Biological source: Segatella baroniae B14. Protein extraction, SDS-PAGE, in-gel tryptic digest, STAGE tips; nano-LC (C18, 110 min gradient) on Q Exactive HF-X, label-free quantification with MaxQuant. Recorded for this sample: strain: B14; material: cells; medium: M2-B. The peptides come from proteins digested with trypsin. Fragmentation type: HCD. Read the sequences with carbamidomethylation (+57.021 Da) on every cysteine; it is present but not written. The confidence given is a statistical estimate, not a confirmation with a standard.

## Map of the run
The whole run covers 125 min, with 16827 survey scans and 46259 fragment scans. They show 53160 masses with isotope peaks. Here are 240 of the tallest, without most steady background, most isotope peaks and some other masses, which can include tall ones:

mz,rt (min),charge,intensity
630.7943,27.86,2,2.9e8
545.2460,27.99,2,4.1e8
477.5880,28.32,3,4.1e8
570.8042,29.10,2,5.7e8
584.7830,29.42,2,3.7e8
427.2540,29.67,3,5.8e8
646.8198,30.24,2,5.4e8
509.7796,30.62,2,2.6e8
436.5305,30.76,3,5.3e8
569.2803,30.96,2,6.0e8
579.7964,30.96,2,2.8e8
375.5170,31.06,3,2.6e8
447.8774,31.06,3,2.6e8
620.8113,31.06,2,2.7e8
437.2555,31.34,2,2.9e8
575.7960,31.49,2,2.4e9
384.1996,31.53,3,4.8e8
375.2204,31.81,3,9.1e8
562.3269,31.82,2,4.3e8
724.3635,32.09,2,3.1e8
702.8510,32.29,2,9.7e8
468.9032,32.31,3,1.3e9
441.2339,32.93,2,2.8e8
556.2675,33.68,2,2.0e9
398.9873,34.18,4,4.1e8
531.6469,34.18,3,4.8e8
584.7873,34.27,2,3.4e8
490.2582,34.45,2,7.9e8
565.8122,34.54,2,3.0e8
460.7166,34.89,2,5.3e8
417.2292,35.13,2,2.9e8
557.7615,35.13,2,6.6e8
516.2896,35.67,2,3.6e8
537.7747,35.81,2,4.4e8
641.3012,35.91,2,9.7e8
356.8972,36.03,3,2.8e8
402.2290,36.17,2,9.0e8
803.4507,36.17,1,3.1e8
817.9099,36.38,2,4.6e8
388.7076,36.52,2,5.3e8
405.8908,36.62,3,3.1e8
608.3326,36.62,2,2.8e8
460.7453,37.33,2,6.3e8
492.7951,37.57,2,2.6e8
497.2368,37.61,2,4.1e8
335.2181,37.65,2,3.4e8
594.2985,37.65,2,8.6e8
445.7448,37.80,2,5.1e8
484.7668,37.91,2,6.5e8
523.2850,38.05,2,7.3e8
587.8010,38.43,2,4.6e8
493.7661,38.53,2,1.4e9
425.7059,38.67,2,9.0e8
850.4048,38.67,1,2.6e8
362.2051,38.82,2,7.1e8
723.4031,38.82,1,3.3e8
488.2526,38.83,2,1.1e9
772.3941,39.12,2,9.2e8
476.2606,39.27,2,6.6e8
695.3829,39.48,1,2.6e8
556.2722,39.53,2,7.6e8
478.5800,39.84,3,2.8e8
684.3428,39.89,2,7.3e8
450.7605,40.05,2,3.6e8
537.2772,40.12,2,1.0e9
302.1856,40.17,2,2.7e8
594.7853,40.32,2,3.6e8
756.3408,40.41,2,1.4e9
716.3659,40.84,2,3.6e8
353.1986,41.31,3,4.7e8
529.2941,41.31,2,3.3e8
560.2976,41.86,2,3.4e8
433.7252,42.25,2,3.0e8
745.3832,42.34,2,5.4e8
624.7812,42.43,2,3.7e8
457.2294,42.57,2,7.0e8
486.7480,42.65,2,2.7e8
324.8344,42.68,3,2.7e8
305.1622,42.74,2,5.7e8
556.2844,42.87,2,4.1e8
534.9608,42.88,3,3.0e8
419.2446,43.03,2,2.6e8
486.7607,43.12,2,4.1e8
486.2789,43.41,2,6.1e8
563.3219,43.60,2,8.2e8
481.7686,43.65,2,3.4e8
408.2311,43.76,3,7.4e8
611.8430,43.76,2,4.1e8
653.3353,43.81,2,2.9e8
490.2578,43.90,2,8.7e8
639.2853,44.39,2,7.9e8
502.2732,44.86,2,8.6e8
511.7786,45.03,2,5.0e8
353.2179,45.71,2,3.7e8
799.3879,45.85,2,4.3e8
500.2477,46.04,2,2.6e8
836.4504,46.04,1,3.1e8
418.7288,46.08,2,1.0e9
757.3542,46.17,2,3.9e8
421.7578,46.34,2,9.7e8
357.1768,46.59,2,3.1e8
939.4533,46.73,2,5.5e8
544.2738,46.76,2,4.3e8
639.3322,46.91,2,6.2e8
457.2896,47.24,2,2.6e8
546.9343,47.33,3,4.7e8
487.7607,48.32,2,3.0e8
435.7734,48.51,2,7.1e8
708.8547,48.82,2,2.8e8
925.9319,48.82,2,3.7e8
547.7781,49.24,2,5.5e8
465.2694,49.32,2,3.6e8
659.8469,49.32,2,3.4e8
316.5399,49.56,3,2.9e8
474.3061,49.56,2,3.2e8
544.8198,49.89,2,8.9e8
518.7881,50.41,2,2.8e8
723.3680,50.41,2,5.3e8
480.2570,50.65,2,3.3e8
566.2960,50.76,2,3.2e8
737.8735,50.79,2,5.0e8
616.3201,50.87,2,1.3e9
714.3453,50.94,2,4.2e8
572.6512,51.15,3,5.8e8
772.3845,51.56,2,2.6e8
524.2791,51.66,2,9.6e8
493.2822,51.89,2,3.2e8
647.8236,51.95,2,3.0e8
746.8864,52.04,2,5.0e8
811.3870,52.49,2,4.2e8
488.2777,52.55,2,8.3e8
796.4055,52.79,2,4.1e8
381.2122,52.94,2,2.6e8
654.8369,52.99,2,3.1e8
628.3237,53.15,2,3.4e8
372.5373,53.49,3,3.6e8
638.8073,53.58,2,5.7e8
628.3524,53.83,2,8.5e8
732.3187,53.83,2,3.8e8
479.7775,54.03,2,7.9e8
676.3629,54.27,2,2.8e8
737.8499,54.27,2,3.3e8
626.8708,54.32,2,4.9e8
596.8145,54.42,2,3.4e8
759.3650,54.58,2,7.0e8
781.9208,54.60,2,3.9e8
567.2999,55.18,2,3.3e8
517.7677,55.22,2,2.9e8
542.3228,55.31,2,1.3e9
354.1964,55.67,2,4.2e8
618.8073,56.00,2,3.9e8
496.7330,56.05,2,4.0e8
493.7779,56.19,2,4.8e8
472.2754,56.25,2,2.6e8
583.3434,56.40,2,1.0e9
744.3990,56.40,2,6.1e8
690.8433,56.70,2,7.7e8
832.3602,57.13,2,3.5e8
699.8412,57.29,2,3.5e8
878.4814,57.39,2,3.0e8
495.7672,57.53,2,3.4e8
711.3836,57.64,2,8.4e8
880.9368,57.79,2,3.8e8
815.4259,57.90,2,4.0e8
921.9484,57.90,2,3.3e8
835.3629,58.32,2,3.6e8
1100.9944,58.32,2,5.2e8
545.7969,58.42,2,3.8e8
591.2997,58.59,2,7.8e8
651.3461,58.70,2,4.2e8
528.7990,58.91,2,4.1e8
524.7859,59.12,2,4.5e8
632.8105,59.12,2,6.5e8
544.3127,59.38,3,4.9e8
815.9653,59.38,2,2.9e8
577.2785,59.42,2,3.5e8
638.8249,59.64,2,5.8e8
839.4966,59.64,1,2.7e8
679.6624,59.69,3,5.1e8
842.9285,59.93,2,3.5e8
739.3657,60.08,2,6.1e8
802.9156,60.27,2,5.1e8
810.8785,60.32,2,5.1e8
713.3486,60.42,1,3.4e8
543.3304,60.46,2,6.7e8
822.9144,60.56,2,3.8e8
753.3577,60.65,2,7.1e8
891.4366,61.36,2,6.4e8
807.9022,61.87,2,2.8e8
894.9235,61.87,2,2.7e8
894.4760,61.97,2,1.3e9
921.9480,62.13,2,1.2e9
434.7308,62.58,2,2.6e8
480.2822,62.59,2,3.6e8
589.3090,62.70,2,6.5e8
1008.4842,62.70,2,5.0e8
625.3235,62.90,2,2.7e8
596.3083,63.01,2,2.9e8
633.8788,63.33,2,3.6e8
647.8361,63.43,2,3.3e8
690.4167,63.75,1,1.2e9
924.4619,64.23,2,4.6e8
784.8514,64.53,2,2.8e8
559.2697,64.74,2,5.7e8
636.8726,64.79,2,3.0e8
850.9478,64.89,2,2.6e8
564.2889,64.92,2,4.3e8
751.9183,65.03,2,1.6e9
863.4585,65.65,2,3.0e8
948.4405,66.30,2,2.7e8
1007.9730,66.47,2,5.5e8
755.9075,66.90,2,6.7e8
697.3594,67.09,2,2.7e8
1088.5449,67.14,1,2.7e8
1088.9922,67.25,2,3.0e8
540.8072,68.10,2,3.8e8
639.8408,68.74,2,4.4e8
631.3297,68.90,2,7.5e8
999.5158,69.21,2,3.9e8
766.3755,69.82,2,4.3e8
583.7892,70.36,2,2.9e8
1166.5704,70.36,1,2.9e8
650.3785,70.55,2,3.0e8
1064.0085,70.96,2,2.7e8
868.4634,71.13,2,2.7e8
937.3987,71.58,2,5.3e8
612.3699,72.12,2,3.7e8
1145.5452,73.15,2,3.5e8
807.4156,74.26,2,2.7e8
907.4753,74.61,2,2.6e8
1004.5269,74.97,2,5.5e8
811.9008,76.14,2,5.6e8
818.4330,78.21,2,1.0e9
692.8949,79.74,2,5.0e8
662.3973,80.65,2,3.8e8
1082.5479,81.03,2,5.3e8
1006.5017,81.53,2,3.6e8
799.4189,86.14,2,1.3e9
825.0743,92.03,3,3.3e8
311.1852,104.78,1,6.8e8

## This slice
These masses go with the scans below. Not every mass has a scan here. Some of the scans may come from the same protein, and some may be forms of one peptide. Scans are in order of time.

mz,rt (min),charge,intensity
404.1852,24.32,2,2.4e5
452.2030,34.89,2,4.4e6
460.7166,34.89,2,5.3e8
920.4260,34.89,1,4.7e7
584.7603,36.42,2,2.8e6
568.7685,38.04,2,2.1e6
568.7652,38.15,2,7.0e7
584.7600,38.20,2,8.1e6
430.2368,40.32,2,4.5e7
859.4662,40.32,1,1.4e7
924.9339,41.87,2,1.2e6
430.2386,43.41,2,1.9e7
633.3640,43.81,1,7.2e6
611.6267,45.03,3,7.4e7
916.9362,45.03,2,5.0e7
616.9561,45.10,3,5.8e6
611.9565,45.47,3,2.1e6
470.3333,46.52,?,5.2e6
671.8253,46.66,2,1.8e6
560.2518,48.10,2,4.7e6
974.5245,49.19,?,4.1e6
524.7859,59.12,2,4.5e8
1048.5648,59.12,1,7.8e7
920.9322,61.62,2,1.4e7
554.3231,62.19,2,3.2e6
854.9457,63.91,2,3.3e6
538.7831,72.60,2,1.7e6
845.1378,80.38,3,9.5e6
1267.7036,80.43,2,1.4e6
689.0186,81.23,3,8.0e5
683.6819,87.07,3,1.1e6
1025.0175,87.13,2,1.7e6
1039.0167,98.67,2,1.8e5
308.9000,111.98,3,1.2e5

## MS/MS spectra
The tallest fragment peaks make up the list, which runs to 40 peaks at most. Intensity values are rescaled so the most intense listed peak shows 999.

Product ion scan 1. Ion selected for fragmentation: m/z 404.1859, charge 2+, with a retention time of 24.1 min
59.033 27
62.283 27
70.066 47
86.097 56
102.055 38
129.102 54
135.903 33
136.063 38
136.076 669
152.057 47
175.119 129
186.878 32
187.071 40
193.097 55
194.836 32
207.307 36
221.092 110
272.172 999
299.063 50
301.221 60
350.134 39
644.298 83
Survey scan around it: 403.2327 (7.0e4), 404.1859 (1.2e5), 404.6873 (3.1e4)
Peptide candidates:
1. YGEADPR - likely, 80%
2. other - unlikely, 20%
Matched peaks:
m/z 70.07: immonium P
m/z 102.06: immonium E
m/z 136.08: immonium Y
m/z 175.12: y_1
m/z 187.07: internal GE
m/z 193.10: a_2
m/z 221.09: b_2
m/z 272.17: y_2
m/z 350.13: b_3
m/z 644.30: y_6

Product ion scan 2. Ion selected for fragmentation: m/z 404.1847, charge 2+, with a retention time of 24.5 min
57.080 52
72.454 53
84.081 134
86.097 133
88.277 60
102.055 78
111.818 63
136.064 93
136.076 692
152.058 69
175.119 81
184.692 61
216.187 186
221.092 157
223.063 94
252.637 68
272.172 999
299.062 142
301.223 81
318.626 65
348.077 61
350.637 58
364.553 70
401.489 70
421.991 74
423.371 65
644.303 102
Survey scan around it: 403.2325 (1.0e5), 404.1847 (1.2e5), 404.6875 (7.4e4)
Peptide candidates:
1. YGEADPR - possible, 60%
2. other - possible, 40%
Matched peaks:
m/z 102.06: immonium E
m/z 136.08: immonium Y
m/z 175.12: y_1
m/z 221.09: b_2
m/z 272.17: y_2
m/z 644.30: y_6

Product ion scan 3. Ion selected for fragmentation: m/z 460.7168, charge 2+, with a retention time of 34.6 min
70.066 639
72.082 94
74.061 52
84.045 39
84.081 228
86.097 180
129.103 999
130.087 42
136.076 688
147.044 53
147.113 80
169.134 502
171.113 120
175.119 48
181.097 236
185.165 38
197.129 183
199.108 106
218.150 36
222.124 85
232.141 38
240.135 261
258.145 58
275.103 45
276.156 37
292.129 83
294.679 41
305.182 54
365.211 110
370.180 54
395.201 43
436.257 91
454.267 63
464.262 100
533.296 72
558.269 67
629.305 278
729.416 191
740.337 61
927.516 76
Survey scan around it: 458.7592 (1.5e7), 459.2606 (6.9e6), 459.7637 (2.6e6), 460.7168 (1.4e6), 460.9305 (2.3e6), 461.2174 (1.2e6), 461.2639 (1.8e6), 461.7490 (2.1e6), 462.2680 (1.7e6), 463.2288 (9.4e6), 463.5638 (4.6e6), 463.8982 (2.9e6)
Peptide candidates:
1. YQAYYGR - confident, 99%
Matched peaks:
m/z 84.05: immonium Q-17
m/z 136.08: immonium Y
m/z 175.12: y_1
m/z 232.14: y_2
m/z 275.10: b_2-17
m/z 292.13: b_2
m/z 395.20: y_3
m/z 558.27: y_4
m/z 629.31: y_5
m/z 740.34: y_6-17

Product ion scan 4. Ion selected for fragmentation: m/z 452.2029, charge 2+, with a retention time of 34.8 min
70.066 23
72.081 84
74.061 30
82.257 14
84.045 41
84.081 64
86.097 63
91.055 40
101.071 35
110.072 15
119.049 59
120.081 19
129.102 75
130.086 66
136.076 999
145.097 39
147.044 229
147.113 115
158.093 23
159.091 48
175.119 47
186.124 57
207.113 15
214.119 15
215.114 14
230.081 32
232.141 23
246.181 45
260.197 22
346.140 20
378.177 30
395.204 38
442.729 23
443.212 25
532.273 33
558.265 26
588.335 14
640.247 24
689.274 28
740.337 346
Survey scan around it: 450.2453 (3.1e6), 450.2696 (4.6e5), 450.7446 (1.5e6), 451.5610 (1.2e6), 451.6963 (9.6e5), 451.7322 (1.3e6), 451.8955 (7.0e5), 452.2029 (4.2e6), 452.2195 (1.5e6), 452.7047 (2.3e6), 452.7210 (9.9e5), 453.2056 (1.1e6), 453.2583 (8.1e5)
Against scan 3, this peptide measures about 17.03 Da lighter. The peaks in common include scan 3's y_1, y_2, y_3 and y_4.
Peptide candidates:
1. YQ[-17.0265]AYYGR - likely, 70%
2. other - unlikely, 30%
Matched peaks:
m/z 136.08: immonium Y
m/z 158.09: y_1-17
m/z 175.12: y_1
m/z 215.11: y_2-17
m/z 232.14: y_2
m/z 346.14: b_3
m/z 378.18: y_3-17
m/z 395.20: y_3
m/z 558.27: y_4
m/z 740.34: y_6

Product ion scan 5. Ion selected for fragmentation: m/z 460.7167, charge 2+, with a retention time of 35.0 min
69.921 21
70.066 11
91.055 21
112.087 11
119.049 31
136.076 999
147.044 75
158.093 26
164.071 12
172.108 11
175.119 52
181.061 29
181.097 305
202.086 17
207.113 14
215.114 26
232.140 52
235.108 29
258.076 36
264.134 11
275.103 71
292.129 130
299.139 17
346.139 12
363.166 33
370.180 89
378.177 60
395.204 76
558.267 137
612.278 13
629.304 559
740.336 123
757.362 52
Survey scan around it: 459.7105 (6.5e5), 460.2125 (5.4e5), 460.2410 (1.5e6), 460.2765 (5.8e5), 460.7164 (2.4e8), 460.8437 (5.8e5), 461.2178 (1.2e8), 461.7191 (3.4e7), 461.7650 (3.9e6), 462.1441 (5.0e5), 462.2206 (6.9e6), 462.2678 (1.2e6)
Same precursor as scan 3 and at about the same time. Recurring here: that scan's b_2, y_1, y_2, y_3, y_4 and y_5.
Peptide candidates:
1. YQAYYGR - confident, 99%
Matched peaks:
m/z 112.09: immonium R-17
m/z 136.08: immonium Y
m/z 158.09: y_1-17
m/z 175.12: y_1
m/z 207.11: internal AY-28
m/z 215.11: y_2-17
m/z 232.14: y_2
m/z 235.11: internal AY
m/z 264.13: a_2
m/z 275.10: b_2-17
m/z 292.13: b_2
m/z 346.14: b_3-17
m/z 363.17: b_3
m/z 378.18: y_3-17
m/z 395.20: y_3
m/z 558.27: y_4
m/z 612.28: y_5-17
m/z 629.30: y_5
m/z 740.34: y_6-17
m/z 757.36: y_6

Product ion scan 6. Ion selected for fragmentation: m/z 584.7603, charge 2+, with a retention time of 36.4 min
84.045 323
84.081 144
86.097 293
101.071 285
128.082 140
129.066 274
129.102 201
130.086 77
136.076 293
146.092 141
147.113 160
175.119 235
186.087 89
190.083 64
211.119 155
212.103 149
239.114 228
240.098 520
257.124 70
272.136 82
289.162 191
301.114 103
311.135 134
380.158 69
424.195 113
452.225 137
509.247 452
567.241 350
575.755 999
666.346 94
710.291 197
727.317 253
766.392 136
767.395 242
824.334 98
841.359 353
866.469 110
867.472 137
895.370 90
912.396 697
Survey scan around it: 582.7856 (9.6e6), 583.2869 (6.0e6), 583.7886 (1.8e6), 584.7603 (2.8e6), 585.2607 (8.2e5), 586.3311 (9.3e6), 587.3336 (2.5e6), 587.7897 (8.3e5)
Peptide candidates:
1. QQANW[+31.9898]GYNR - probable, 90%
Matched peaks:
m/z 84.05: immonium Q-17
m/z 101.07: a_1
m/z 136.08: immonium Y
m/z 175.12: y_1
m/z 186.09: internal AN
m/z 239.11: b_2-18
m/z 240.10: b_2-17
m/z 257.12: b_2
m/z 272.14: y_2-17
m/z 289.16: y_2
m/z 311.14: b_3-17
m/z 424.20: b_4-18
m/z 452.23: y_3
m/z 509.25: y_4
m/z 575.76: prec-18^2+
m/z 710.29: y_5-17
m/z 727.32: y_5
m/z 824.33: y_6-17
m/z 841.36: y_6
m/z 895.37: y_7-17
m/z 912.40: y_7

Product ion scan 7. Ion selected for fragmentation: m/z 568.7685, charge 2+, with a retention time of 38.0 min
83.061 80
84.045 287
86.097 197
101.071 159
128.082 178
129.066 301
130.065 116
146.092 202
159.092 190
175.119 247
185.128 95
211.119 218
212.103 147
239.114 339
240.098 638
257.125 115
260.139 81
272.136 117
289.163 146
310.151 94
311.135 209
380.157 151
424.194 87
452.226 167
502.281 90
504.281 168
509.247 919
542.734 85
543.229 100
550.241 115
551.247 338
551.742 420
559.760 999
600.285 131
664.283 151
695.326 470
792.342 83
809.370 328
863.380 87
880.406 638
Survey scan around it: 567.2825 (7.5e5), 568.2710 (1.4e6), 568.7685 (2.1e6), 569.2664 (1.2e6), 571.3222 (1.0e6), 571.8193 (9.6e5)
Relative to scan 6, the neutral mass is about 31.98 Da lighter. Recurring here: that scan's b_2, y_1, y_2, y_3 and y_4. Moved by the same mass: scan 6's y_5 to 695.33, y_6 to 809.37, y_7 to 880.41.
Peptide candidates:
1. QQANWGYNR - probable, 90%
Matched peaks:
m/z 84.05: immonium Q-17
m/z 101.07: a_1
m/z 159.09: immonium W
m/z 175.12: y_1
m/z 239.11: b_2-18
m/z 240.10: b_2-17
m/z 257.13: b_2
m/z 272.14: y_2-17
m/z 289.16: y_2
m/z 310.15: b_3-18
m/z 311.14: b_3-17
m/z 424.19: b_4-18
m/z 452.23: y_3
m/z 509.25: y_4
m/z 559.76: prec-18^2+
m/z 695.33: y_5
m/z 792.34: y_6-17
m/z 809.37: y_6
m/z 863.38: y_7-17
m/z 880.41: y_7

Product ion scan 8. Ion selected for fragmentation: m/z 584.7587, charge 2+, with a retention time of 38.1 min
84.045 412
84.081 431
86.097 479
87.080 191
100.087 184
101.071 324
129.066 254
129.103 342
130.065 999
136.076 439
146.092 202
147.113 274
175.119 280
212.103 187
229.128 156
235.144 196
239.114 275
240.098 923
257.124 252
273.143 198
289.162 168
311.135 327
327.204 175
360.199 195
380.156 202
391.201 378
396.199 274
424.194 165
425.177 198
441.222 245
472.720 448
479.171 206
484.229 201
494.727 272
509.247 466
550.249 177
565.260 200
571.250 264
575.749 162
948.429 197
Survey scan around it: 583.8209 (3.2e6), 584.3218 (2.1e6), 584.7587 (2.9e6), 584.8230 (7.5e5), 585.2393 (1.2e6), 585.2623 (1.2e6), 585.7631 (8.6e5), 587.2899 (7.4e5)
Same precursor as scan 6, but 2 min later. The peaks in common include that scan's b_2, y_1, y_2 and y_4.
Peptide candidates:
1. QQANW[+31.9898]GYNR - probable, 90%
Matched peaks:
m/z 84.05: immonium Q-17
m/z 101.07: a_1
m/z 136.08: immonium Y
m/z 175.12: y_1
m/z 229.13: a_2
m/z 239.11: b_2-18
m/z 240.10: b_2-17
m/z 257.12: b_2
m/z 289.16: y_2
m/z 311.14: b_3-17
m/z 424.19: b_4-18
m/z 425.18: b_4-17
m/z 509.25: y_4
m/z 575.75: prec-18^2+

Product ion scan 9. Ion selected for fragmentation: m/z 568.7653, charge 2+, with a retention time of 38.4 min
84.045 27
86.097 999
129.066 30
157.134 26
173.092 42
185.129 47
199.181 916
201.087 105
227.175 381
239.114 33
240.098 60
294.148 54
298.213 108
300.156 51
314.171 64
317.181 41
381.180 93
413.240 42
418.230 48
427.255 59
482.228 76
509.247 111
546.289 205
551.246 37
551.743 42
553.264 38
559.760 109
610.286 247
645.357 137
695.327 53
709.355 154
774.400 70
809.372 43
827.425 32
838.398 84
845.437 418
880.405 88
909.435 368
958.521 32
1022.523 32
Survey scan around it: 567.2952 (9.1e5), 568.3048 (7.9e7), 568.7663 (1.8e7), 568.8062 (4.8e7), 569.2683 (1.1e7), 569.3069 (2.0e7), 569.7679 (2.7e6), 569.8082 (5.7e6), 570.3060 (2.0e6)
Same precursor as scan 7 and at about the same time. The peaks in common include that scan's y_4, y_5, y_6 and y_7.
Peptide candidates:
1. QQANWGYNR - probable, 90%
Matched peaks:
m/z 84.05: immonium Q-17
m/z 239.11: b_2-18
m/z 240.10: b_2-17
m/z 509.25: y_4
m/z 559.76: prec-18^2+
m/z 695.33: y_5
m/z 809.37: y_6
m/z 880.41: y_7
Probably co-isolated: IIAEVGATSM[+15.9949]K (2+, m/z 568.30): b_2 227.18, y_2 294.15, b_3 298.21, y_3 381.18, b_4 427.26, y_4 482.23, y_5 553.26, y_6 610.29, y_7 709.36, y_8 838.40, y_9 909.44, y_10 1022.52

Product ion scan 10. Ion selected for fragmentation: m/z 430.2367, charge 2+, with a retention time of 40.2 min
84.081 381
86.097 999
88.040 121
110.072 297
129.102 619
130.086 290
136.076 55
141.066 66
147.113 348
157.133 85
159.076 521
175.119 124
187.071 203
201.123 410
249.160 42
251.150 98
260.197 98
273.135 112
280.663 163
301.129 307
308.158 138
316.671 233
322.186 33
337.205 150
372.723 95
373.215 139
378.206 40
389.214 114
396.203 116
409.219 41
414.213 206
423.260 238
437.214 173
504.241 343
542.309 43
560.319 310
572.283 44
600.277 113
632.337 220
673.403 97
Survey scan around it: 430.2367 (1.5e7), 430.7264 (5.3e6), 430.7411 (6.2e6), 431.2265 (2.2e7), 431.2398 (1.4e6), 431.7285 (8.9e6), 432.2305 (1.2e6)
Peptide candidates:
1. DAIHYLK - confident, 99%
Matched peaks:
m/z 84.08: immonium K-17
m/z 86.10: immonium L/I
m/z 88.04: a_1
m/z 110.07: immonium H
m/z 129.10: y_1-18
m/z 130.09: y_1-17
m/z 136.08: immonium Y
m/z 147.11: y_1
m/z 159.08: a_2
m/z 187.07: b_2
m/z 251.15: internal IH
m/z 260.20: y_2
m/z 273.14: internal HY-28
m/z 280.66: y_4^2+
m/z 301.13: internal HY
m/z 322.19: internal AIH
m/z 337.21: y_5^2+
m/z 372.72: y_6^2+
m/z 409.22: a_4
m/z 414.21: internal IHY
m/z 423.26: y_3
m/z 437.21: b_4
m/z 542.31: y_4-18
m/z 560.32: y_4
m/z 572.28: a_5
m/z 600.28: b_5
m/z 673.40: y_5

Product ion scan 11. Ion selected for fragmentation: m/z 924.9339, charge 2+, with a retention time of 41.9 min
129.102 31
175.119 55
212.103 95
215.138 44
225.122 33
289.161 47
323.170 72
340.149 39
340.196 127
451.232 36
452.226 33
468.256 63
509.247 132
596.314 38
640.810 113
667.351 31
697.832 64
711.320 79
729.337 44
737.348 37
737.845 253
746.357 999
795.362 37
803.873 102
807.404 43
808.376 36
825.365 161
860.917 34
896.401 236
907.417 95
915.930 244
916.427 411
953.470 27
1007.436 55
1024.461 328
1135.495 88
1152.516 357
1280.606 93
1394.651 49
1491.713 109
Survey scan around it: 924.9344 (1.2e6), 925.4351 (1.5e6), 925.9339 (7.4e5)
Against scan 7, this peptide measures about 712.33 Da heavier. The peaks in common include that scan's y_1, y_2, y_3 and y_4.
Peptide candidates:
1. ELDPNKQQANW[+15.9949]GYNR - probable, 90%
Matched peaks:
m/z 175.12: y_1
m/z 212.10: internal PN
m/z 215.14: a_2
m/z 225.12: b_2-18
m/z 289.16: y_2
m/z 340.15: b_3-18
m/z 340.20: internal PNK
m/z 452.23: y_3
m/z 468.26: internal PNKQ
m/z 509.25: y_4
m/z 596.31: internal PNKQQ
m/z 640.81: y_10^2+
m/z 667.35: internal PNKQQA
m/z 697.83: y_11^2+
m/z 711.32: y_5
m/z 737.85: y_12-17^2+
m/z 746.36: y_12^2+
m/z 795.36: y_13-17^2+
m/z 803.87: y_13^2+
m/z 807.40: b_7-18
m/z 808.38: b_7-17
m/z 825.37: y_6
m/z 896.40: y_7
m/z 915.93: prec-18^2+
m/z 916.43: prec-17^2+
m/z 953.47: b_8
m/z 1007.44: y_8-17
m/z 1024.46: y_8
m/z 1135.50: y_9-17
m/z 1152.52: y_9
m/z 1280.61: y_10
m/z 1394.65: y_11
m/z 1491.71: y_12

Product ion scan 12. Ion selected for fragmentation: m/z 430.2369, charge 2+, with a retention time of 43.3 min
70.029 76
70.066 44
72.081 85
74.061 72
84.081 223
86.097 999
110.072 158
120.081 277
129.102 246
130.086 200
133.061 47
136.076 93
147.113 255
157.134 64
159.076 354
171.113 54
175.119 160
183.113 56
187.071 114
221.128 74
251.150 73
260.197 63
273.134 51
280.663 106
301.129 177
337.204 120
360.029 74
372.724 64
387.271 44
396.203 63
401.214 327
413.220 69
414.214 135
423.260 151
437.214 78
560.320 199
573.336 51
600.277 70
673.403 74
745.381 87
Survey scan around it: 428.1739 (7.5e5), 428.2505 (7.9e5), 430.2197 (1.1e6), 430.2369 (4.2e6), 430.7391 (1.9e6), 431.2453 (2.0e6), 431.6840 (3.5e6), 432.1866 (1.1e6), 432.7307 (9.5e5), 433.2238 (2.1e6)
Same precursor as scan 10, but 3 min later. The peaks in common include scan 10's y_1, y_2, y_3, y_4, y_4^2+, y_5, y_5^2+ and y_6^2+.
Peptide candidates:
1. DAIHYLK - confident, 99%
Matched peaks:
m/z 84.08: immonium K-17
m/z 86.10: immonium L/I
m/z 110.07: immonium H
m/z 129.10: y_1-18
m/z 130.09: y_1-17
m/z 136.08: immonium Y
m/z 147.11: y_1
m/z 159.08: a_2
m/z 187.07: b_2
m/z 251.15: internal IH
m/z 260.20: y_2
m/z 273.13: internal HY-28
m/z 280.66: y_4^2+
m/z 301.13: internal HY
m/z 337.20: y_5^2+
m/z 372.72: y_6^2+
m/z 414.21: internal IHY
m/z 423.26: y_3
m/z 437.21: b_4
m/z 560.32: y_4
m/z 600.28: b_5
m/z 673.40: y_5

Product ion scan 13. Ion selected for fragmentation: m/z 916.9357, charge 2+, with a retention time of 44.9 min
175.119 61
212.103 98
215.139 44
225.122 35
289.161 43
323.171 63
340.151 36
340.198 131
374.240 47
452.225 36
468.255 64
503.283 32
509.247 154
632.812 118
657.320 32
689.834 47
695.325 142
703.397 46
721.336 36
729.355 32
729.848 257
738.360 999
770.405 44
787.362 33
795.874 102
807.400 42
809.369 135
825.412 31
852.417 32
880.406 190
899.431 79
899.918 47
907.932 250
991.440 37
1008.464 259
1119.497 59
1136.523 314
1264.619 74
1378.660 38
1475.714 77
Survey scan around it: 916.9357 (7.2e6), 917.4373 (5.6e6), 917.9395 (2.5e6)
Relative to scan 11, this peptide measures about 16.00 Da lighter. Recurring here: that scan's y_1, y_2, y_3 and y_4. Shifted by that mass: that scan's y_5 to 695.33, y_6 to 809.37, y_7 to 880.41, y_8 to 1008.46, y_9 to 1136.52.
Peptide candidates:
1. ELDPNKQQANWGYNR - confident, 99%
Matched peaks:
m/z 175.12: y_1
m/z 212.10: internal PN
m/z 215.14: a_2
m/z 225.12: b_2-18
m/z 289.16: y_2
m/z 340.15: b_3-18
m/z 340.20: internal PNK
m/z 452.23: y_3
m/z 468.26: internal PNKQ
m/z 509.25: y_4
m/z 632.81: y_10^2+
m/z 689.83: y_11^2+
m/z 695.33: y_5
m/z 729.85: y_12-17^2+
m/z 738.36: y_12^2+
m/z 787.36: y_13-17^2+
m/z 795.87: y_13^2+
m/z 807.40: b_7-18
m/z 809.37: y_6
m/z 825.41: b_7
m/z 852.42: y_14^2+
m/z 880.41: y_7
m/z 907.93: prec-18^2+
m/z 991.44: y_8-17
m/z 1008.46: y_8
m/z 1119.50: y_9-17
m/z 1136.52: y_9
m/z 1264.62: y_10
m/z 1378.66: y_11
m/z 1475.71: y_12

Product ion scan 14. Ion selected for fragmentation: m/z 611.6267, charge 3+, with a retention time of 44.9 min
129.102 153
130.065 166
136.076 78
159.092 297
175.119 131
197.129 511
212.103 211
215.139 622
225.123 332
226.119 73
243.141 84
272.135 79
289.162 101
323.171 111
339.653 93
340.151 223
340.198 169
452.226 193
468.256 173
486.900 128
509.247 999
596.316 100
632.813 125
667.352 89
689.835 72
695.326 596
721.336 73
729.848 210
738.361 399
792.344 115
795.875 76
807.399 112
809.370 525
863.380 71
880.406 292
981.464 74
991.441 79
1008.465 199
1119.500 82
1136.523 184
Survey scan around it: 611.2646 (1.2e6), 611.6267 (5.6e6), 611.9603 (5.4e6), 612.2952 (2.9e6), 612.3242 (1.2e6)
Same neutral mass as scan 13, in a different charge state and at about the same time. Recurring here: that scan's y_6, y_7, y_8, y_9, y_10^2+, y_11^2+, y_12^2+ and y_13^2+.
Peptide candidates:
1. ELDPNKQQANWGYNR - confident, 99%
Matched peaks:
m/z 136.08: immonium Y
m/z 159.09: immonium W
m/z 175.12: y_1
m/z 212.10: internal PN
m/z 215.14: a_2
m/z 225.12: b_2-18
m/z 272.14: y_2-17
m/z 289.16: y_2
m/z 339.65: y_5-17^2+
m/z 340.15: b_3-18
m/z 340.20: internal PNK
m/z 452.23: y_3
m/z 468.26: internal PNKQ
m/z 509.25: y_4
m/z 596.32: internal PNKQQ
m/z 632.81: y_10^2+
m/z 667.35: internal PNKQQA
m/z 689.84: y_11^2+
m/z 695.33: y_5
m/z 729.85: y_12-17^2+
m/z 738.36: y_12^2+
m/z 792.34: y_6-17
m/z 795.88: y_13^2+
m/z 807.40: b_7-18
m/z 809.37: y_6
m/z 863.38: y_7-17
m/z 880.41: y_7
m/z 991.44: y_8-17
m/z 1008.47: y_8
m/z 1119.50: y_9-17
m/z 1136.52: y_9

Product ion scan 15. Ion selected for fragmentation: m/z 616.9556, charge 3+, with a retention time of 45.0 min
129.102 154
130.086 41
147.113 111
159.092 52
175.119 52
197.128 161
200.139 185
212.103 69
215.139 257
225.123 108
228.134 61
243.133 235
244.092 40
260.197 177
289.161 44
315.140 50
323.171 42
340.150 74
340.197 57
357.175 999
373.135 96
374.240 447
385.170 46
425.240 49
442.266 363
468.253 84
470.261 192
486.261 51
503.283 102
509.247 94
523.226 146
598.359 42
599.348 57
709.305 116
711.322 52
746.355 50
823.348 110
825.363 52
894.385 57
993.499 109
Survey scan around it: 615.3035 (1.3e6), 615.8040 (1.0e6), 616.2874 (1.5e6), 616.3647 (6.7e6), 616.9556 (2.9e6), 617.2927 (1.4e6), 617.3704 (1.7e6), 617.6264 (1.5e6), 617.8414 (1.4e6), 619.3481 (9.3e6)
The same neutral mass as scan 11, in a different charge state, but 3 min later. Recurring here: that scan's y_1, y_2, y_4, y_5, y_6 and y_12^2+.
Peptide candidates:
1. ELDPNKQQANW[+15.9949]GYNR - probable, 90%
Matched peaks:
m/z 159.09: immonium W
m/z 175.12: y_1
m/z 215.14: a_2
m/z 225.12: b_2-18
m/z 243.13: b_2
m/z 289.16: y_2
m/z 340.15: b_3-18
m/z 340.20: internal PNK
m/z 468.25: internal PNKQ
m/z 509.25: y_4
m/z 711.32: y_5
m/z 746.36: y_12^2+
m/z 825.36: y_6

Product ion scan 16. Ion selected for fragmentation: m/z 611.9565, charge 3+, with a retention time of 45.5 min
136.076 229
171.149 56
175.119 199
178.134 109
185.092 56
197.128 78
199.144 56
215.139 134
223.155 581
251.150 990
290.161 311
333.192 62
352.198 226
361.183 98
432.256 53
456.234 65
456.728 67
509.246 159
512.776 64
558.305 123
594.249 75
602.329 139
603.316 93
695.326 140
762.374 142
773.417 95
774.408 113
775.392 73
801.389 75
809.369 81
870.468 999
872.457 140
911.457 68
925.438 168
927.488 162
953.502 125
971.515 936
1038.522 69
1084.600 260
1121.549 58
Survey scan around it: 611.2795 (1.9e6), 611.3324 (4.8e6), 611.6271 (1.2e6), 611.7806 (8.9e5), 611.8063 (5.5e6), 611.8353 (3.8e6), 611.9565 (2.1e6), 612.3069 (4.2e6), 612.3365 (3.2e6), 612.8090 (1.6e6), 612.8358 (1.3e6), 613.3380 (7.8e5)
Peptide candidates:
1. ELDPN[+0.9840]KQQANWGYNR - possible, 40%
2. ELDPNKQ[+0.9840]QANWGYNR - unlikely, 15%
3. ELDPNKQQ[+0.9840]ANWGYNR - unlikely, 15%
4. ELDPNKQQANWGYNR with an M+1 precursor - unlikely, 10%
5. other - unlikely, 20%
The 1 Da shift has two readings: isotope or deamidation.
Matched peaks for the leading candidate:
m/z 136.08: immonium Y
m/z 175.12: y_1
m/z 215.14: a_2
m/z 509.25: y_4
m/z 695.33: y_5
m/z 809.37: y_6

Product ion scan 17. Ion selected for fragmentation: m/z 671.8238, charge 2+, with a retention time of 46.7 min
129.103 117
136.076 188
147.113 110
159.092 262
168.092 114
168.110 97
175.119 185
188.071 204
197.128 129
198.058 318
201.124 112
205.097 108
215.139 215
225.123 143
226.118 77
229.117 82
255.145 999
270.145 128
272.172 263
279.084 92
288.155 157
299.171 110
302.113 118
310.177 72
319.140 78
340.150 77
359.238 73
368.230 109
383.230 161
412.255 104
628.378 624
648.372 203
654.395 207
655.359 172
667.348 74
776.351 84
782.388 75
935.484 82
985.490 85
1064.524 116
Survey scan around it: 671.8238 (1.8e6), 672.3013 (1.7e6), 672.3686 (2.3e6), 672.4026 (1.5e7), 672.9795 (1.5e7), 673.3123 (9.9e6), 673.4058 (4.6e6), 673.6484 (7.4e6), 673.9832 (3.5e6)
Against scan 13, the neutral mass is about 490.22 Da lighter. Shifted by that mass: scan 13's y_5 to 205.10 (y_1 here), y_6 to 319.14 (y_2 here), y_12 to 985.49 (y_8 here).
Peptide candidates:
1. ELDPNKQQANW - probable, 85%
2. other - unlikely, 15%
Matched peaks:
m/z 159.09: immonium W
m/z 205.10: y_1
m/z 215.14: a_2
m/z 225.12: b_2-18
m/z 302.11: y_2-17
m/z 319.14: y_2
m/z 340.15: b_3-18
m/z 985.49: y_8

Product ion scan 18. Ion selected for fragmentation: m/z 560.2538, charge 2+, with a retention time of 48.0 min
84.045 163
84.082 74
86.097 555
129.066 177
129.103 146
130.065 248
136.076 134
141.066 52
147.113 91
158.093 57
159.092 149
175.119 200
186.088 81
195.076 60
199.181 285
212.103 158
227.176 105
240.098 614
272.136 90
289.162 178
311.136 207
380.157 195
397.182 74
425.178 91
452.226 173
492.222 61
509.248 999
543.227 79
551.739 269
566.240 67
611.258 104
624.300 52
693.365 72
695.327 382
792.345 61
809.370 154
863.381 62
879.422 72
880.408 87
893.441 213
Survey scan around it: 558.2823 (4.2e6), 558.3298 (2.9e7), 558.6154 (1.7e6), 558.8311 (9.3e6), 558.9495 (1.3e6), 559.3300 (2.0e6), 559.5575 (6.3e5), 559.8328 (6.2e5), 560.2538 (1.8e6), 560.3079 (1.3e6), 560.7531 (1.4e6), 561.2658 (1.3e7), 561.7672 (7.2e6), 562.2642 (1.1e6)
Relative to scan 9, this peptide measures about 17.02 Da lighter. Shared peaks include scan 9's y_4, y_5, y_6 and y_7.
Peptide candidates:
1. [-17.0265]-QQANWGYNR - confident, 99%
Matched peaks:
m/z 84.05: a_1
m/z 136.08: immonium Y
m/z 158.09: y_1-17
m/z 159.09: immonium W
m/z 175.12: y_1
m/z 186.09: internal AN
m/z 212.10: a_2
m/z 240.10: b_2
m/z 272.14: y_2-17
m/z 289.16: y_2
m/z 311.14: b_3
m/z 397.18: a_4
m/z 425.18: b_4
m/z 452.23: y_3
m/z 492.22: y_4-17
m/z 509.25: y_4
m/z 551.74: prec-17^2+
m/z 611.26: b_5
m/z 695.33: y_5
m/z 792.35: y_6-17
m/z 809.37: y_6
m/z 863.38: y_7-17
m/z 880.41: y_7

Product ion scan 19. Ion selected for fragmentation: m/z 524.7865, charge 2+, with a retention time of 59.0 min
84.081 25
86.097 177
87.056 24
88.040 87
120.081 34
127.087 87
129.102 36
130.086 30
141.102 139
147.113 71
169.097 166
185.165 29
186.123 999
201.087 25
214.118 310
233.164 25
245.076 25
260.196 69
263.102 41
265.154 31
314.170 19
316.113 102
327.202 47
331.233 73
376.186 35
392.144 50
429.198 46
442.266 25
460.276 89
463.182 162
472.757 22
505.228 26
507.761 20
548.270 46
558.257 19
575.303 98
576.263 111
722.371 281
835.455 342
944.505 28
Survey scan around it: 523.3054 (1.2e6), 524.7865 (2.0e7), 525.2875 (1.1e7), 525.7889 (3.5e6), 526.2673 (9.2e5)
Peptide candidates:
1. NVIFDEAIK - confident, 99%
Matched peaks:
m/z 84.08: immonium K-17
m/z 86.10: immonium L/I
m/z 87.06: a_1
m/z 88.04: immonium D
m/z 120.08: immonium F
m/z 129.10: y_1-18
m/z 130.09: y_1-17
m/z 147.11: y_1
m/z 186.12: a_2
m/z 201.09: internal EA
m/z 214.12: b_2
m/z 245.08: internal DE
m/z 260.20: y_2
m/z 263.10: internal FD
m/z 314.17: internal EAI
m/z 316.11: internal DEA
m/z 327.20: b_3
m/z 331.23: y_3
m/z 376.19: internal IFD
m/z 392.14: internal FDE
m/z 429.20: internal DEAI
m/z 442.27: y_4-18
m/z 460.28: y_4
m/z 463.18: internal FDEA
m/z 505.23: internal IFDE
m/z 575.30: y_5
m/z 722.37: y_6
m/z 835.46: y_7

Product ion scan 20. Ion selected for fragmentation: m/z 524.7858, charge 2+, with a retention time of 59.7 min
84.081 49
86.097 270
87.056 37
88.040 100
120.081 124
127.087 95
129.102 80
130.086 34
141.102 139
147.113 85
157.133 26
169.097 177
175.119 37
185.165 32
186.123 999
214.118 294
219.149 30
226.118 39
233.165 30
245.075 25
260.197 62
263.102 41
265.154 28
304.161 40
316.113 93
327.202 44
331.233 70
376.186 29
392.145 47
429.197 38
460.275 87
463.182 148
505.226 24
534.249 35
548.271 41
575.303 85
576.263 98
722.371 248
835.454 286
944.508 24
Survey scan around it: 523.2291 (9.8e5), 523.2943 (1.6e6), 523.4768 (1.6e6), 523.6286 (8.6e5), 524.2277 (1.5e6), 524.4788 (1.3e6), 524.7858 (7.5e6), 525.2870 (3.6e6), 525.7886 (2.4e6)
Same precursor as scan 19. Recurring here: scan 19's b_3, y_1, y_2, y_3, y_4, y_5, y_6 and y_7.
Peptide candidates:
1. NVIFDEAIK - confident, 99%
Matched peaks:
m/z 84.08: immonium K-17
m/z 86.10: immonium L/I
m/z 87.06: a_1
m/z 88.04: immonium D
m/z 120.08: immonium F
m/z 129.10: y_1-18
m/z 130.09: y_1-17
m/z 147.11: y_1
m/z 186.12: a_2
m/z 214.12: b_2
m/z 245.08: internal DE
m/z 260.20: y_2
m/z 263.10: internal FD
m/z 316.11: internal DEA
m/z 327.20: b_3
m/z 331.23: y_3
m/z 376.19: internal IFD
m/z 392.15: internal FDE
m/z 429.20: internal DEAI
m/z 460.28: y_4
m/z 463.18: internal FDEA
m/z 505.23: internal IFDE
m/z 575.30: y_5
m/z 722.37: y_6
m/z 835.45: y_7

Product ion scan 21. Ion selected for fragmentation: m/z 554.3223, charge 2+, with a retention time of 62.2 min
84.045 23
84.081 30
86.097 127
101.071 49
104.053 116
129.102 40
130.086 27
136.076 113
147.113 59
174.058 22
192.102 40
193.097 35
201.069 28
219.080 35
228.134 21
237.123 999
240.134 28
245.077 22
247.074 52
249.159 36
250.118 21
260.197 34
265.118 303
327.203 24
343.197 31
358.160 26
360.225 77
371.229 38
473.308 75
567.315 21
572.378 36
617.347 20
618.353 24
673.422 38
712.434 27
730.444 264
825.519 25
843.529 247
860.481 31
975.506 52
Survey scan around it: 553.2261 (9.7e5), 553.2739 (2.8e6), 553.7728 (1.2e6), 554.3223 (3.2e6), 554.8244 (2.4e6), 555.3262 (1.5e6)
Peptide candidates:
1. TYLGTVLNVK - confident, 99%
Matched peaks:
m/z 84.08: immonium K-17
m/z 86.10: immonium L/I
m/z 129.10: y_1-18
m/z 130.09: y_1-17
m/z 136.08: immonium Y
m/z 147.11: y_1
m/z 228.13: internal LN
m/z 237.12: a_2
m/z 265.12: b_2
m/z 327.20: internal VLN
m/z 343.20: y_3-17
m/z 360.23: y_3
m/z 371.23: internal LGTV
m/z 473.31: y_4
m/z 572.38: y_5
m/z 673.42: y_6
m/z 712.43: y_7-18
m/z 730.44: y_7
m/z 825.52: y_8-18
m/z 843.53: y_8

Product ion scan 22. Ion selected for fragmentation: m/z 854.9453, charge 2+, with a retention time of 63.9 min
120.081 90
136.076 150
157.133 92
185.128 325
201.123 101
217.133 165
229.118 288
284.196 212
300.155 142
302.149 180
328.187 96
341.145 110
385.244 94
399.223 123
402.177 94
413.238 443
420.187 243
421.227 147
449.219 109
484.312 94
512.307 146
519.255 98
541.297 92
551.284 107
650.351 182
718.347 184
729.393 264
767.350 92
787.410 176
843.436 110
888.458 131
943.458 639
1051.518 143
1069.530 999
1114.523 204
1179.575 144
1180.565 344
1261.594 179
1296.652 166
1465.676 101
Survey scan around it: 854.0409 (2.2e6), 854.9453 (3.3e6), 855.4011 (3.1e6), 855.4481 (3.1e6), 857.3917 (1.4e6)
Peptide candidates:
1. LAVEVQPENPIVHTY - confident, 99%
Matched peaks:
m/z 136.08: immonium Y
m/z 157.13: a_2
m/z 185.13: b_2
m/z 201.12: internal VE-28
m/z 229.12: internal VE
m/z 284.20: b_3
m/z 300.16: internal AVE
m/z 328.19: internal VEV
m/z 341.15: internal PEN
m/z 385.24: a_4
m/z 399.22: internal AVEV
m/z 402.18: y_3-18
m/z 413.24: b_4
m/z 420.19: y_3
m/z 484.31: a_5
m/z 512.31: b_5
m/z 519.26: y_4
m/z 551.28: internal PENPI
m/z 650.35: internal PENPIV
m/z 729.39: y_6
m/z 843.44: y_7
m/z 1051.52: y_9-18
m/z 1069.53: y_9
m/z 1179.58: y_10-18
m/z 1180.57: y_10-17
m/z 1296.65: y_11

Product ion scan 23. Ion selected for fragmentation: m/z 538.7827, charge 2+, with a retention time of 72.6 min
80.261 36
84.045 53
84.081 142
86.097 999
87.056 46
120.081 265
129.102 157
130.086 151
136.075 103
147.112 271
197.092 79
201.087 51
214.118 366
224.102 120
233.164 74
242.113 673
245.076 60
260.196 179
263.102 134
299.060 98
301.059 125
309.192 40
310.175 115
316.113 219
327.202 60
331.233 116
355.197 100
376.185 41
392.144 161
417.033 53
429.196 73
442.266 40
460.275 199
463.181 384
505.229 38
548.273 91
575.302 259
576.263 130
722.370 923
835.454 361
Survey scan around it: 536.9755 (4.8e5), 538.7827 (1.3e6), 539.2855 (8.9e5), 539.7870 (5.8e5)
Against scan 19, this peptide measures about 27.99 Da heavier. Recurring here: scan 19's y_1, y_2, y_3, y_4, y_5, y_6 and y_7. Shifted by that mass: scan 19's b_2 to 242.11, b_3 to 355.20.
Peptide candidates:
1. [+27.9949]-NVIFDEAIK - probable, 85%
2. other - unlikely, 15%
Matched peaks:
m/z 84.05: immonium E-18
m/z 84.08: immonium K-17
m/z 86.10: immonium L/I
m/z 87.06: immonium N
m/z 120.08: immonium F
m/z 129.10: y_1-18
m/z 130.09: y_1-17
m/z 147.11: y_1
m/z 201.09: internal EA
m/z 214.12: a_2
m/z 224.10: b_2-18
m/z 242.11: b_2
m/z 245.08: internal DE
m/z 260.20: y_2
m/z 263.10: internal FD
m/z 316.11: internal DEA
m/z 327.20: a_3
m/z 331.23: y_3
m/z 355.20: b_3
m/z 376.19: internal IFD
m/z 392.14: internal FDE
m/z 429.20: internal DEAI
m/z 442.27: y_4-18
m/z 460.28: y_4
m/z 463.18: internal FDEA
m/z 505.23: internal IFDE
m/z 575.30: y_5
m/z 722.37: y_6
m/z 835.45: y_7

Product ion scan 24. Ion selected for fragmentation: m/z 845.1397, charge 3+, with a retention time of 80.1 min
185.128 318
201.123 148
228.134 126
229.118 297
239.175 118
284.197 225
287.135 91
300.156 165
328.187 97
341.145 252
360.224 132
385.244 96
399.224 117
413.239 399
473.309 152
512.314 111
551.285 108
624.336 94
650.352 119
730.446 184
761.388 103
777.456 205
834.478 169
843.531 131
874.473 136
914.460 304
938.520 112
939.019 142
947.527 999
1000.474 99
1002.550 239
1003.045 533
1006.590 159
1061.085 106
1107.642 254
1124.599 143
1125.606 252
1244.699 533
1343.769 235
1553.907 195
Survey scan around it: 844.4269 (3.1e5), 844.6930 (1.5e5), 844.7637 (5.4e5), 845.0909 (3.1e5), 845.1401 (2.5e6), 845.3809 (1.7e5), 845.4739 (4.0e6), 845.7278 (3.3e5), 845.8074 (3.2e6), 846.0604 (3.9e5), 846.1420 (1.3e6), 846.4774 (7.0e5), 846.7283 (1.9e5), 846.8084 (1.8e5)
Relative to scan 22, the neutral mass is about 824.52 Da heavier. The peaks in common include scan 22's b_2, b_3 and b_4. Moved by the same mass: scan 22's y_3 to 1244.70 (y_11 here), y_4 to 1343.77 (y_12 here), y_6 to 1553.91 (y_14 here).
Peptide candidates:
1. LAVEVQPENPIVHTYLGTVLNVK - confident, 99%
Matched peaks:
m/z 185.13: b_2
m/z 201.12: internal TV
m/z 228.13: internal VQ
m/z 229.12: internal VE
m/z 284.20: b_3
m/z 300.16: internal AVE
m/z 328.19: internal VEV
m/z 341.15: internal PEN
m/z 360.22: y_3
m/z 385.24: a_4
m/z 399.22: internal AVEV
m/z 413.24: b_4
m/z 473.31: y_4
m/z 551.29: internal PENPI
m/z 650.35: internal PENPIV
m/z 730.45: y_7
m/z 777.46: y_14^2+
m/z 834.48: y_15^2+
m/z 843.53: y_8
m/z 938.52: y_17-18^2+
m/z 939.02: y_17-17^2+
m/z 947.53: y_17^2+
m/z 1002.55: y_18-18^2+
m/z 1003.05: y_18-17^2+
m/z 1006.59: y_9
m/z 1061.09: y_19^2+
m/z 1107.64: y_10
m/z 1125.61: y_20^2+
m/z 1244.70: y_11
m/z 1343.77: y_12
m/z 1553.91: y_14

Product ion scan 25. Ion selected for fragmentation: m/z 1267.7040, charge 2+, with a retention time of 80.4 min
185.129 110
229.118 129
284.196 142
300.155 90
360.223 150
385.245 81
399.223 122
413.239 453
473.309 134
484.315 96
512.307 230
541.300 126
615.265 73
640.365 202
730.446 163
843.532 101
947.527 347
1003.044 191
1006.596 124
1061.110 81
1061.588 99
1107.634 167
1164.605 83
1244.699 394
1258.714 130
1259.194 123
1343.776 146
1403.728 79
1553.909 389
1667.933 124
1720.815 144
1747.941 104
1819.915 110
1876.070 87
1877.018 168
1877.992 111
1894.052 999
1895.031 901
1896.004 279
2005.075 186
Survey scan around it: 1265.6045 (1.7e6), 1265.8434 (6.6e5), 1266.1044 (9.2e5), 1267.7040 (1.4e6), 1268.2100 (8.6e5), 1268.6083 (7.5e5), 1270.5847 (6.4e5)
Peptide candidates:
1. LAVEVQPENPIVHTYLGTVLNVK with an M+1 precursor - confident, 99%
Matched peaks:
m/z 185.13: b_2
m/z 229.12: internal VE
m/z 284.20: b_3
m/z 300.16: internal AVE
m/z 360.22: y_3
m/z 385.25: a_4
m/z 399.22: internal AVEV
m/z 413.24: b_4
m/z 473.31: y_4
m/z 484.32: a_5
m/z 512.31: b_5
m/z 640.37: b_6
m/z 730.45: y_7
m/z 843.53: y_8
m/z 947.53: y_17^2+
m/z 1003.04: y_18-17^2+
m/z 1006.60: y_9
m/z 1107.63: y_10
m/z 1244.70: y_11
m/z 1343.78: y_12
m/z 1553.91: y_14
m/z 1667.93: y_15
m/z 1877.02: y_17-17
m/z 1894.05: y_17
m/z 2005.08: y_18-17

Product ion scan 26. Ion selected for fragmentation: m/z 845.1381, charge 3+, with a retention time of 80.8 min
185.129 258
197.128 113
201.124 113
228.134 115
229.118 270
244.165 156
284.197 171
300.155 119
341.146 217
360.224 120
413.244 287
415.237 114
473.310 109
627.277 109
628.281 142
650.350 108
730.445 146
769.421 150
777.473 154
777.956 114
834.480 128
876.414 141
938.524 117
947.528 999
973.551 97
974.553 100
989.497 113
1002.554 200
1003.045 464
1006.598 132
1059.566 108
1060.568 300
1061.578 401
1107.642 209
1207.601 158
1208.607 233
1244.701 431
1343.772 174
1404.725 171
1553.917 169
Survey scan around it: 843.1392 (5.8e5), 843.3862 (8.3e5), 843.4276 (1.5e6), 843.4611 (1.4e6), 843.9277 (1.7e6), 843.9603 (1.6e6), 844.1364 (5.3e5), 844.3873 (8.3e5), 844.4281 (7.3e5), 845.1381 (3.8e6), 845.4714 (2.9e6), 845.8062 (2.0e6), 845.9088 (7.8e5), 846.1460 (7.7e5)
Same precursor as scan 24. Shared peaks include scan 24's y_7, y_9, y_10, y_11, y_12, y_14, y_15^2+ and y_17^2+.
Peptide candidates:
1. LAVEVQPENPIVHTYLGTVLNVK - confident, 99%
Matched peaks:
m/z 185.13: b_2
m/z 201.12: internal TV
m/z 228.13: internal VQ
m/z 229.12: internal VE
m/z 284.20: b_3
m/z 300.16: internal AVE
m/z 341.15: internal PEN
m/z 360.22: y_3
m/z 413.24: b_4
m/z 473.31: y_4
m/z 650.35: internal PENPIV
m/z 730.45: y_7
m/z 834.48: y_15^2+
m/z 938.52: y_17-18^2+
m/z 947.53: y_17^2+
m/z 1002.55: y_18-18^2+
m/z 1003.05: y_18-17^2+
m/z 1006.60: y_9
m/z 1107.64: y_10
m/z 1244.70: y_11
m/z 1343.77: y_12
m/z 1553.92: y_14

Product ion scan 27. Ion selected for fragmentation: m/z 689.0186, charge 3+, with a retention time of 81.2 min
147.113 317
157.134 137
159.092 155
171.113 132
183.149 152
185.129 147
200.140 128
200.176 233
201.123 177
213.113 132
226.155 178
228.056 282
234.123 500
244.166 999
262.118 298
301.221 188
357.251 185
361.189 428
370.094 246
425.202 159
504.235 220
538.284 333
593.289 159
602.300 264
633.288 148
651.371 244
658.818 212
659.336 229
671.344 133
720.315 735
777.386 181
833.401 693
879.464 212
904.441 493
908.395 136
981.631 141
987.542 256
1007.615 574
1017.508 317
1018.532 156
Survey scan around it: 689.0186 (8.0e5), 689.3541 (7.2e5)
Peptide candidates:
1. NFVALADLGM[+15.9949]LAISENNEK - probable, 90%
Matched peaks:
m/z 147.11: y_1
m/z 234.12: a_2
m/z 262.12: b_2
m/z 361.19: b_3
m/z 504.24: y_4
m/z 633.29: y_5
m/z 658.82: y_12-18^2+
m/z 720.32: y_6
m/z 833.40: y_7
m/z 904.44: y_8
m/z 1017.51: y_9

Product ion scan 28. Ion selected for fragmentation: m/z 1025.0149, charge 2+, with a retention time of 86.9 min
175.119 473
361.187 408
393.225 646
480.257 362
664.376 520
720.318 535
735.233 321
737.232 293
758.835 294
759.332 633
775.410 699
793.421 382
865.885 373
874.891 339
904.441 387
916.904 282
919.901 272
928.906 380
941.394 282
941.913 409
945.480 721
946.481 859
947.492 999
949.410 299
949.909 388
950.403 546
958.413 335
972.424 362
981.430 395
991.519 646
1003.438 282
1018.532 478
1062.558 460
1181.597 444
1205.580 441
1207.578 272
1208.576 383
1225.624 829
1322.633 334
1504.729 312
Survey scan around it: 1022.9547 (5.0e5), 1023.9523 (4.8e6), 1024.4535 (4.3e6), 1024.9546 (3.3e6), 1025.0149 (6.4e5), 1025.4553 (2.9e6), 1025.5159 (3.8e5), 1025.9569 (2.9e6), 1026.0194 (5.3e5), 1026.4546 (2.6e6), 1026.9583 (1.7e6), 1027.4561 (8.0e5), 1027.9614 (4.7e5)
Against scan 27, the neutral mass is about 16.02 Da lighter. Shared peaks include scan 27's b_3, y_6 and y_8.
Peptide candidates:
1. NFVALADLGMLAISENNEK - probable, 90%
Matched peaks:
m/z 361.19: b_3
m/z 720.32: y_6
m/z 904.44: y_8
m/z 1205.58: y_11
m/z 1504.73: y_14

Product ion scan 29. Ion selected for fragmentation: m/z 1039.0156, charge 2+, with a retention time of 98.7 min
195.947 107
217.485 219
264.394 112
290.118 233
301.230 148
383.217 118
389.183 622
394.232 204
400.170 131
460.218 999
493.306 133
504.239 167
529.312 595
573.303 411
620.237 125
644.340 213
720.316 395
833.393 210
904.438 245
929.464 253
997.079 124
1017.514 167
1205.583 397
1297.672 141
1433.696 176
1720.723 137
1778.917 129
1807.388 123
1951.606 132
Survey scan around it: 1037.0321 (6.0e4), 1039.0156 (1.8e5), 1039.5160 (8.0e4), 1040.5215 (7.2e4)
Compared with scan 28, this peptide measures about 28.00 Da heavier. Shared peaks include scan 28's y_6, y_8 and y_11. Shifted by that mass: scan 28's b_3 to 389.18.
Peptide candidates:
1. [+27.9949]-NFVALADLGMLAISENNEK - probable, 90%
Matched peaks:
m/z 290.12: b_2
m/z 389.18: b_3
m/z 460.22: b_4
m/z 504.24: y_4
m/z 573.30: b_5
m/z 644.34: b_6
m/z 720.32: y_6
m/z 833.39: y_7
m/z 904.44: y_8
m/z 929.46: b_9
m/z 1017.51: y_9
m/z 1205.58: y_11
m/z 1433.70: y_13

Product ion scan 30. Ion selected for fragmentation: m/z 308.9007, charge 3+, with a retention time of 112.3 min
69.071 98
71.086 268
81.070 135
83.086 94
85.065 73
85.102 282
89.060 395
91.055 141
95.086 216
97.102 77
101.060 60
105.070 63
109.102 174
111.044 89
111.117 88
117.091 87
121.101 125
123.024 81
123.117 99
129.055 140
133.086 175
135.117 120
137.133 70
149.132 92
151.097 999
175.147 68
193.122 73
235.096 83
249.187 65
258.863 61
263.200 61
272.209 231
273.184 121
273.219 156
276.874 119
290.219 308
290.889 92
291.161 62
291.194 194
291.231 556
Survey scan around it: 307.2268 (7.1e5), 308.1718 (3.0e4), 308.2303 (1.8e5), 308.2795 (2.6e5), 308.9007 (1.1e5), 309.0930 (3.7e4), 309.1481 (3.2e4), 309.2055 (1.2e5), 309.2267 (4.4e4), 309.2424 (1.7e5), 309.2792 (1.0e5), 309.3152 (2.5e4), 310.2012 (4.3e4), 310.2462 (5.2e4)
Peptide candidates: not identified

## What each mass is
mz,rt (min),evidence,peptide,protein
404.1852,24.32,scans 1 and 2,YGEADPR (uncertain),"Putative tetratricopeptide repeat domain protein (D8DZ11), if the peptide is right"
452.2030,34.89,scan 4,YQ[-17.0265]AYYGR (uncertain),"Putative tetratricopeptide repeat domain protein (D8DZ11), if the peptide is right"
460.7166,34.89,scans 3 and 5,YQAYYGR,Putative tetratricopeptide repeat domain protein (D8DZ11)
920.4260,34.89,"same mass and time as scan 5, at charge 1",YQAYYGR,Putative tetratricopeptide repeat domain protein (D8DZ11)
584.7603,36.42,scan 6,QQANW[+31.9898]GYNR,Putative tetratricopeptide repeat domain protein (D8DZ11)
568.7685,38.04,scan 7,QQANWGYNR,Putative tetratricopeptide repeat domain protein (D8DZ11)
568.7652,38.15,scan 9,QQANWGYNR,Putative tetratricopeptide repeat domain protein (D8DZ11)
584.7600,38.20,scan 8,QQANW[+31.9898]GYNR,Putative tetratricopeptide repeat domain protein (D8DZ11)
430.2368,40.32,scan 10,DAIHYLK,Putative tetratricopeptide repeat domain protein (D8DZ11)
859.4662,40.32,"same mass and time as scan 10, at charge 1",DAIHYLK,Putative tetratricopeptide repeat domain protein (D8DZ11)
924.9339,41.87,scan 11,ELDPNKQQANW[+15.9949]GYNR,Putative tetratricopeptide repeat domain protein (D8DZ11)
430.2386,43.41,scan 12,DAIHYLK,Putative tetratricopeptide repeat domain protein (D8DZ11)
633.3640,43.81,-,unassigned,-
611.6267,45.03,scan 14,ELDPNKQQANWGYNR,Putative tetratricopeptide repeat domain protein (D8DZ11)
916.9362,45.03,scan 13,ELDPNKQQANWGYNR,Putative tetratricopeptide repeat domain protein (D8DZ11)
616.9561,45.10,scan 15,ELDPNKQQANW[+15.9949]GYNR,Putative tetratricopeptide repeat domain protein (D8DZ11)
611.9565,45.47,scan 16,ELDPN[+0.9840]KQQANWGYNR (only a guess),"Putative tetratricopeptide repeat domain protein (D8DZ11), if the peptide is right"
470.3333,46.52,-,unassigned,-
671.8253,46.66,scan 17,ELDPNKQQANW,Putative tetratricopeptide repeat domain protein (D8DZ11)
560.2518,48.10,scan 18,[-17.0265]-QQANWGYNR,Putative tetratricopeptide repeat domain protein (D8DZ11)
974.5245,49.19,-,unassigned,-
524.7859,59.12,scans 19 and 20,NVIFDEAIK,Putative tetratricopeptide repeat domain protein (D8DZ11)
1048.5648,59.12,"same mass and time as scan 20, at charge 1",NVIFDEAIK,Putative tetratricopeptide repeat domain protein (D8DZ11)
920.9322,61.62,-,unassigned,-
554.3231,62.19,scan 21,TYLGTVLNVK,Putative tetratricopeptide repeat domain protein (D8DZ11)
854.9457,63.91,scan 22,LAVEVQPENPIVHTY,Putative tetratricopeptide repeat domain protein (D8DZ11)
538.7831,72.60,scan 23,[+27.9949]-NVIFDEAIK,Putative tetratricopeptide repeat domain protein (D8DZ11)
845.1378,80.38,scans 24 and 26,LAVEVQPENPIVHTYLGTVLNVK,Putative tetratricopeptide repeat domain protein (D8DZ11)
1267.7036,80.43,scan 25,LAVEVQPENPIVHTYLGTVLNVK with an M+1 precursor,Putative tetratricopeptide repeat domain protein (D8DZ11)
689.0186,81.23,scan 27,NFVALADLGM[+15.9949]LAISENNEK,Putative tetratricopeptide repeat domain protein (D8DZ11)
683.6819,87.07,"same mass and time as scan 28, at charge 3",NFVALADLGMLAISENNEK,Putative tetratricopeptide repeat domain protein (D8DZ11)
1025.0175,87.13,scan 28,NFVALADLGMLAISENNEK,Putative tetratricopeptide repeat domain protein (D8DZ11)
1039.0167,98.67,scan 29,[+27.9949]-NFVALADLGMLAISENNEK,Putative tetratricopeptide repeat domain protein (D8DZ11)
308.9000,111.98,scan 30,unassigned,-

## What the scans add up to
- Scans 3, 5, 6, 7, 8, 9, 10, 11, 12, 13, 14, 15, 17, 18, 19, 20, 21, 22, 23, 24, 25, 26, 27, 28 and 29: 10 peptides of Putative tetratricopeptide repeat domain protein (PBR_1916, D8DZ11, Segatella baroniae). These scans cover residues 293-341, 352-360 and 367-388 of its 403 residues. Scans 1, 2, 4 and 16 may belong here too.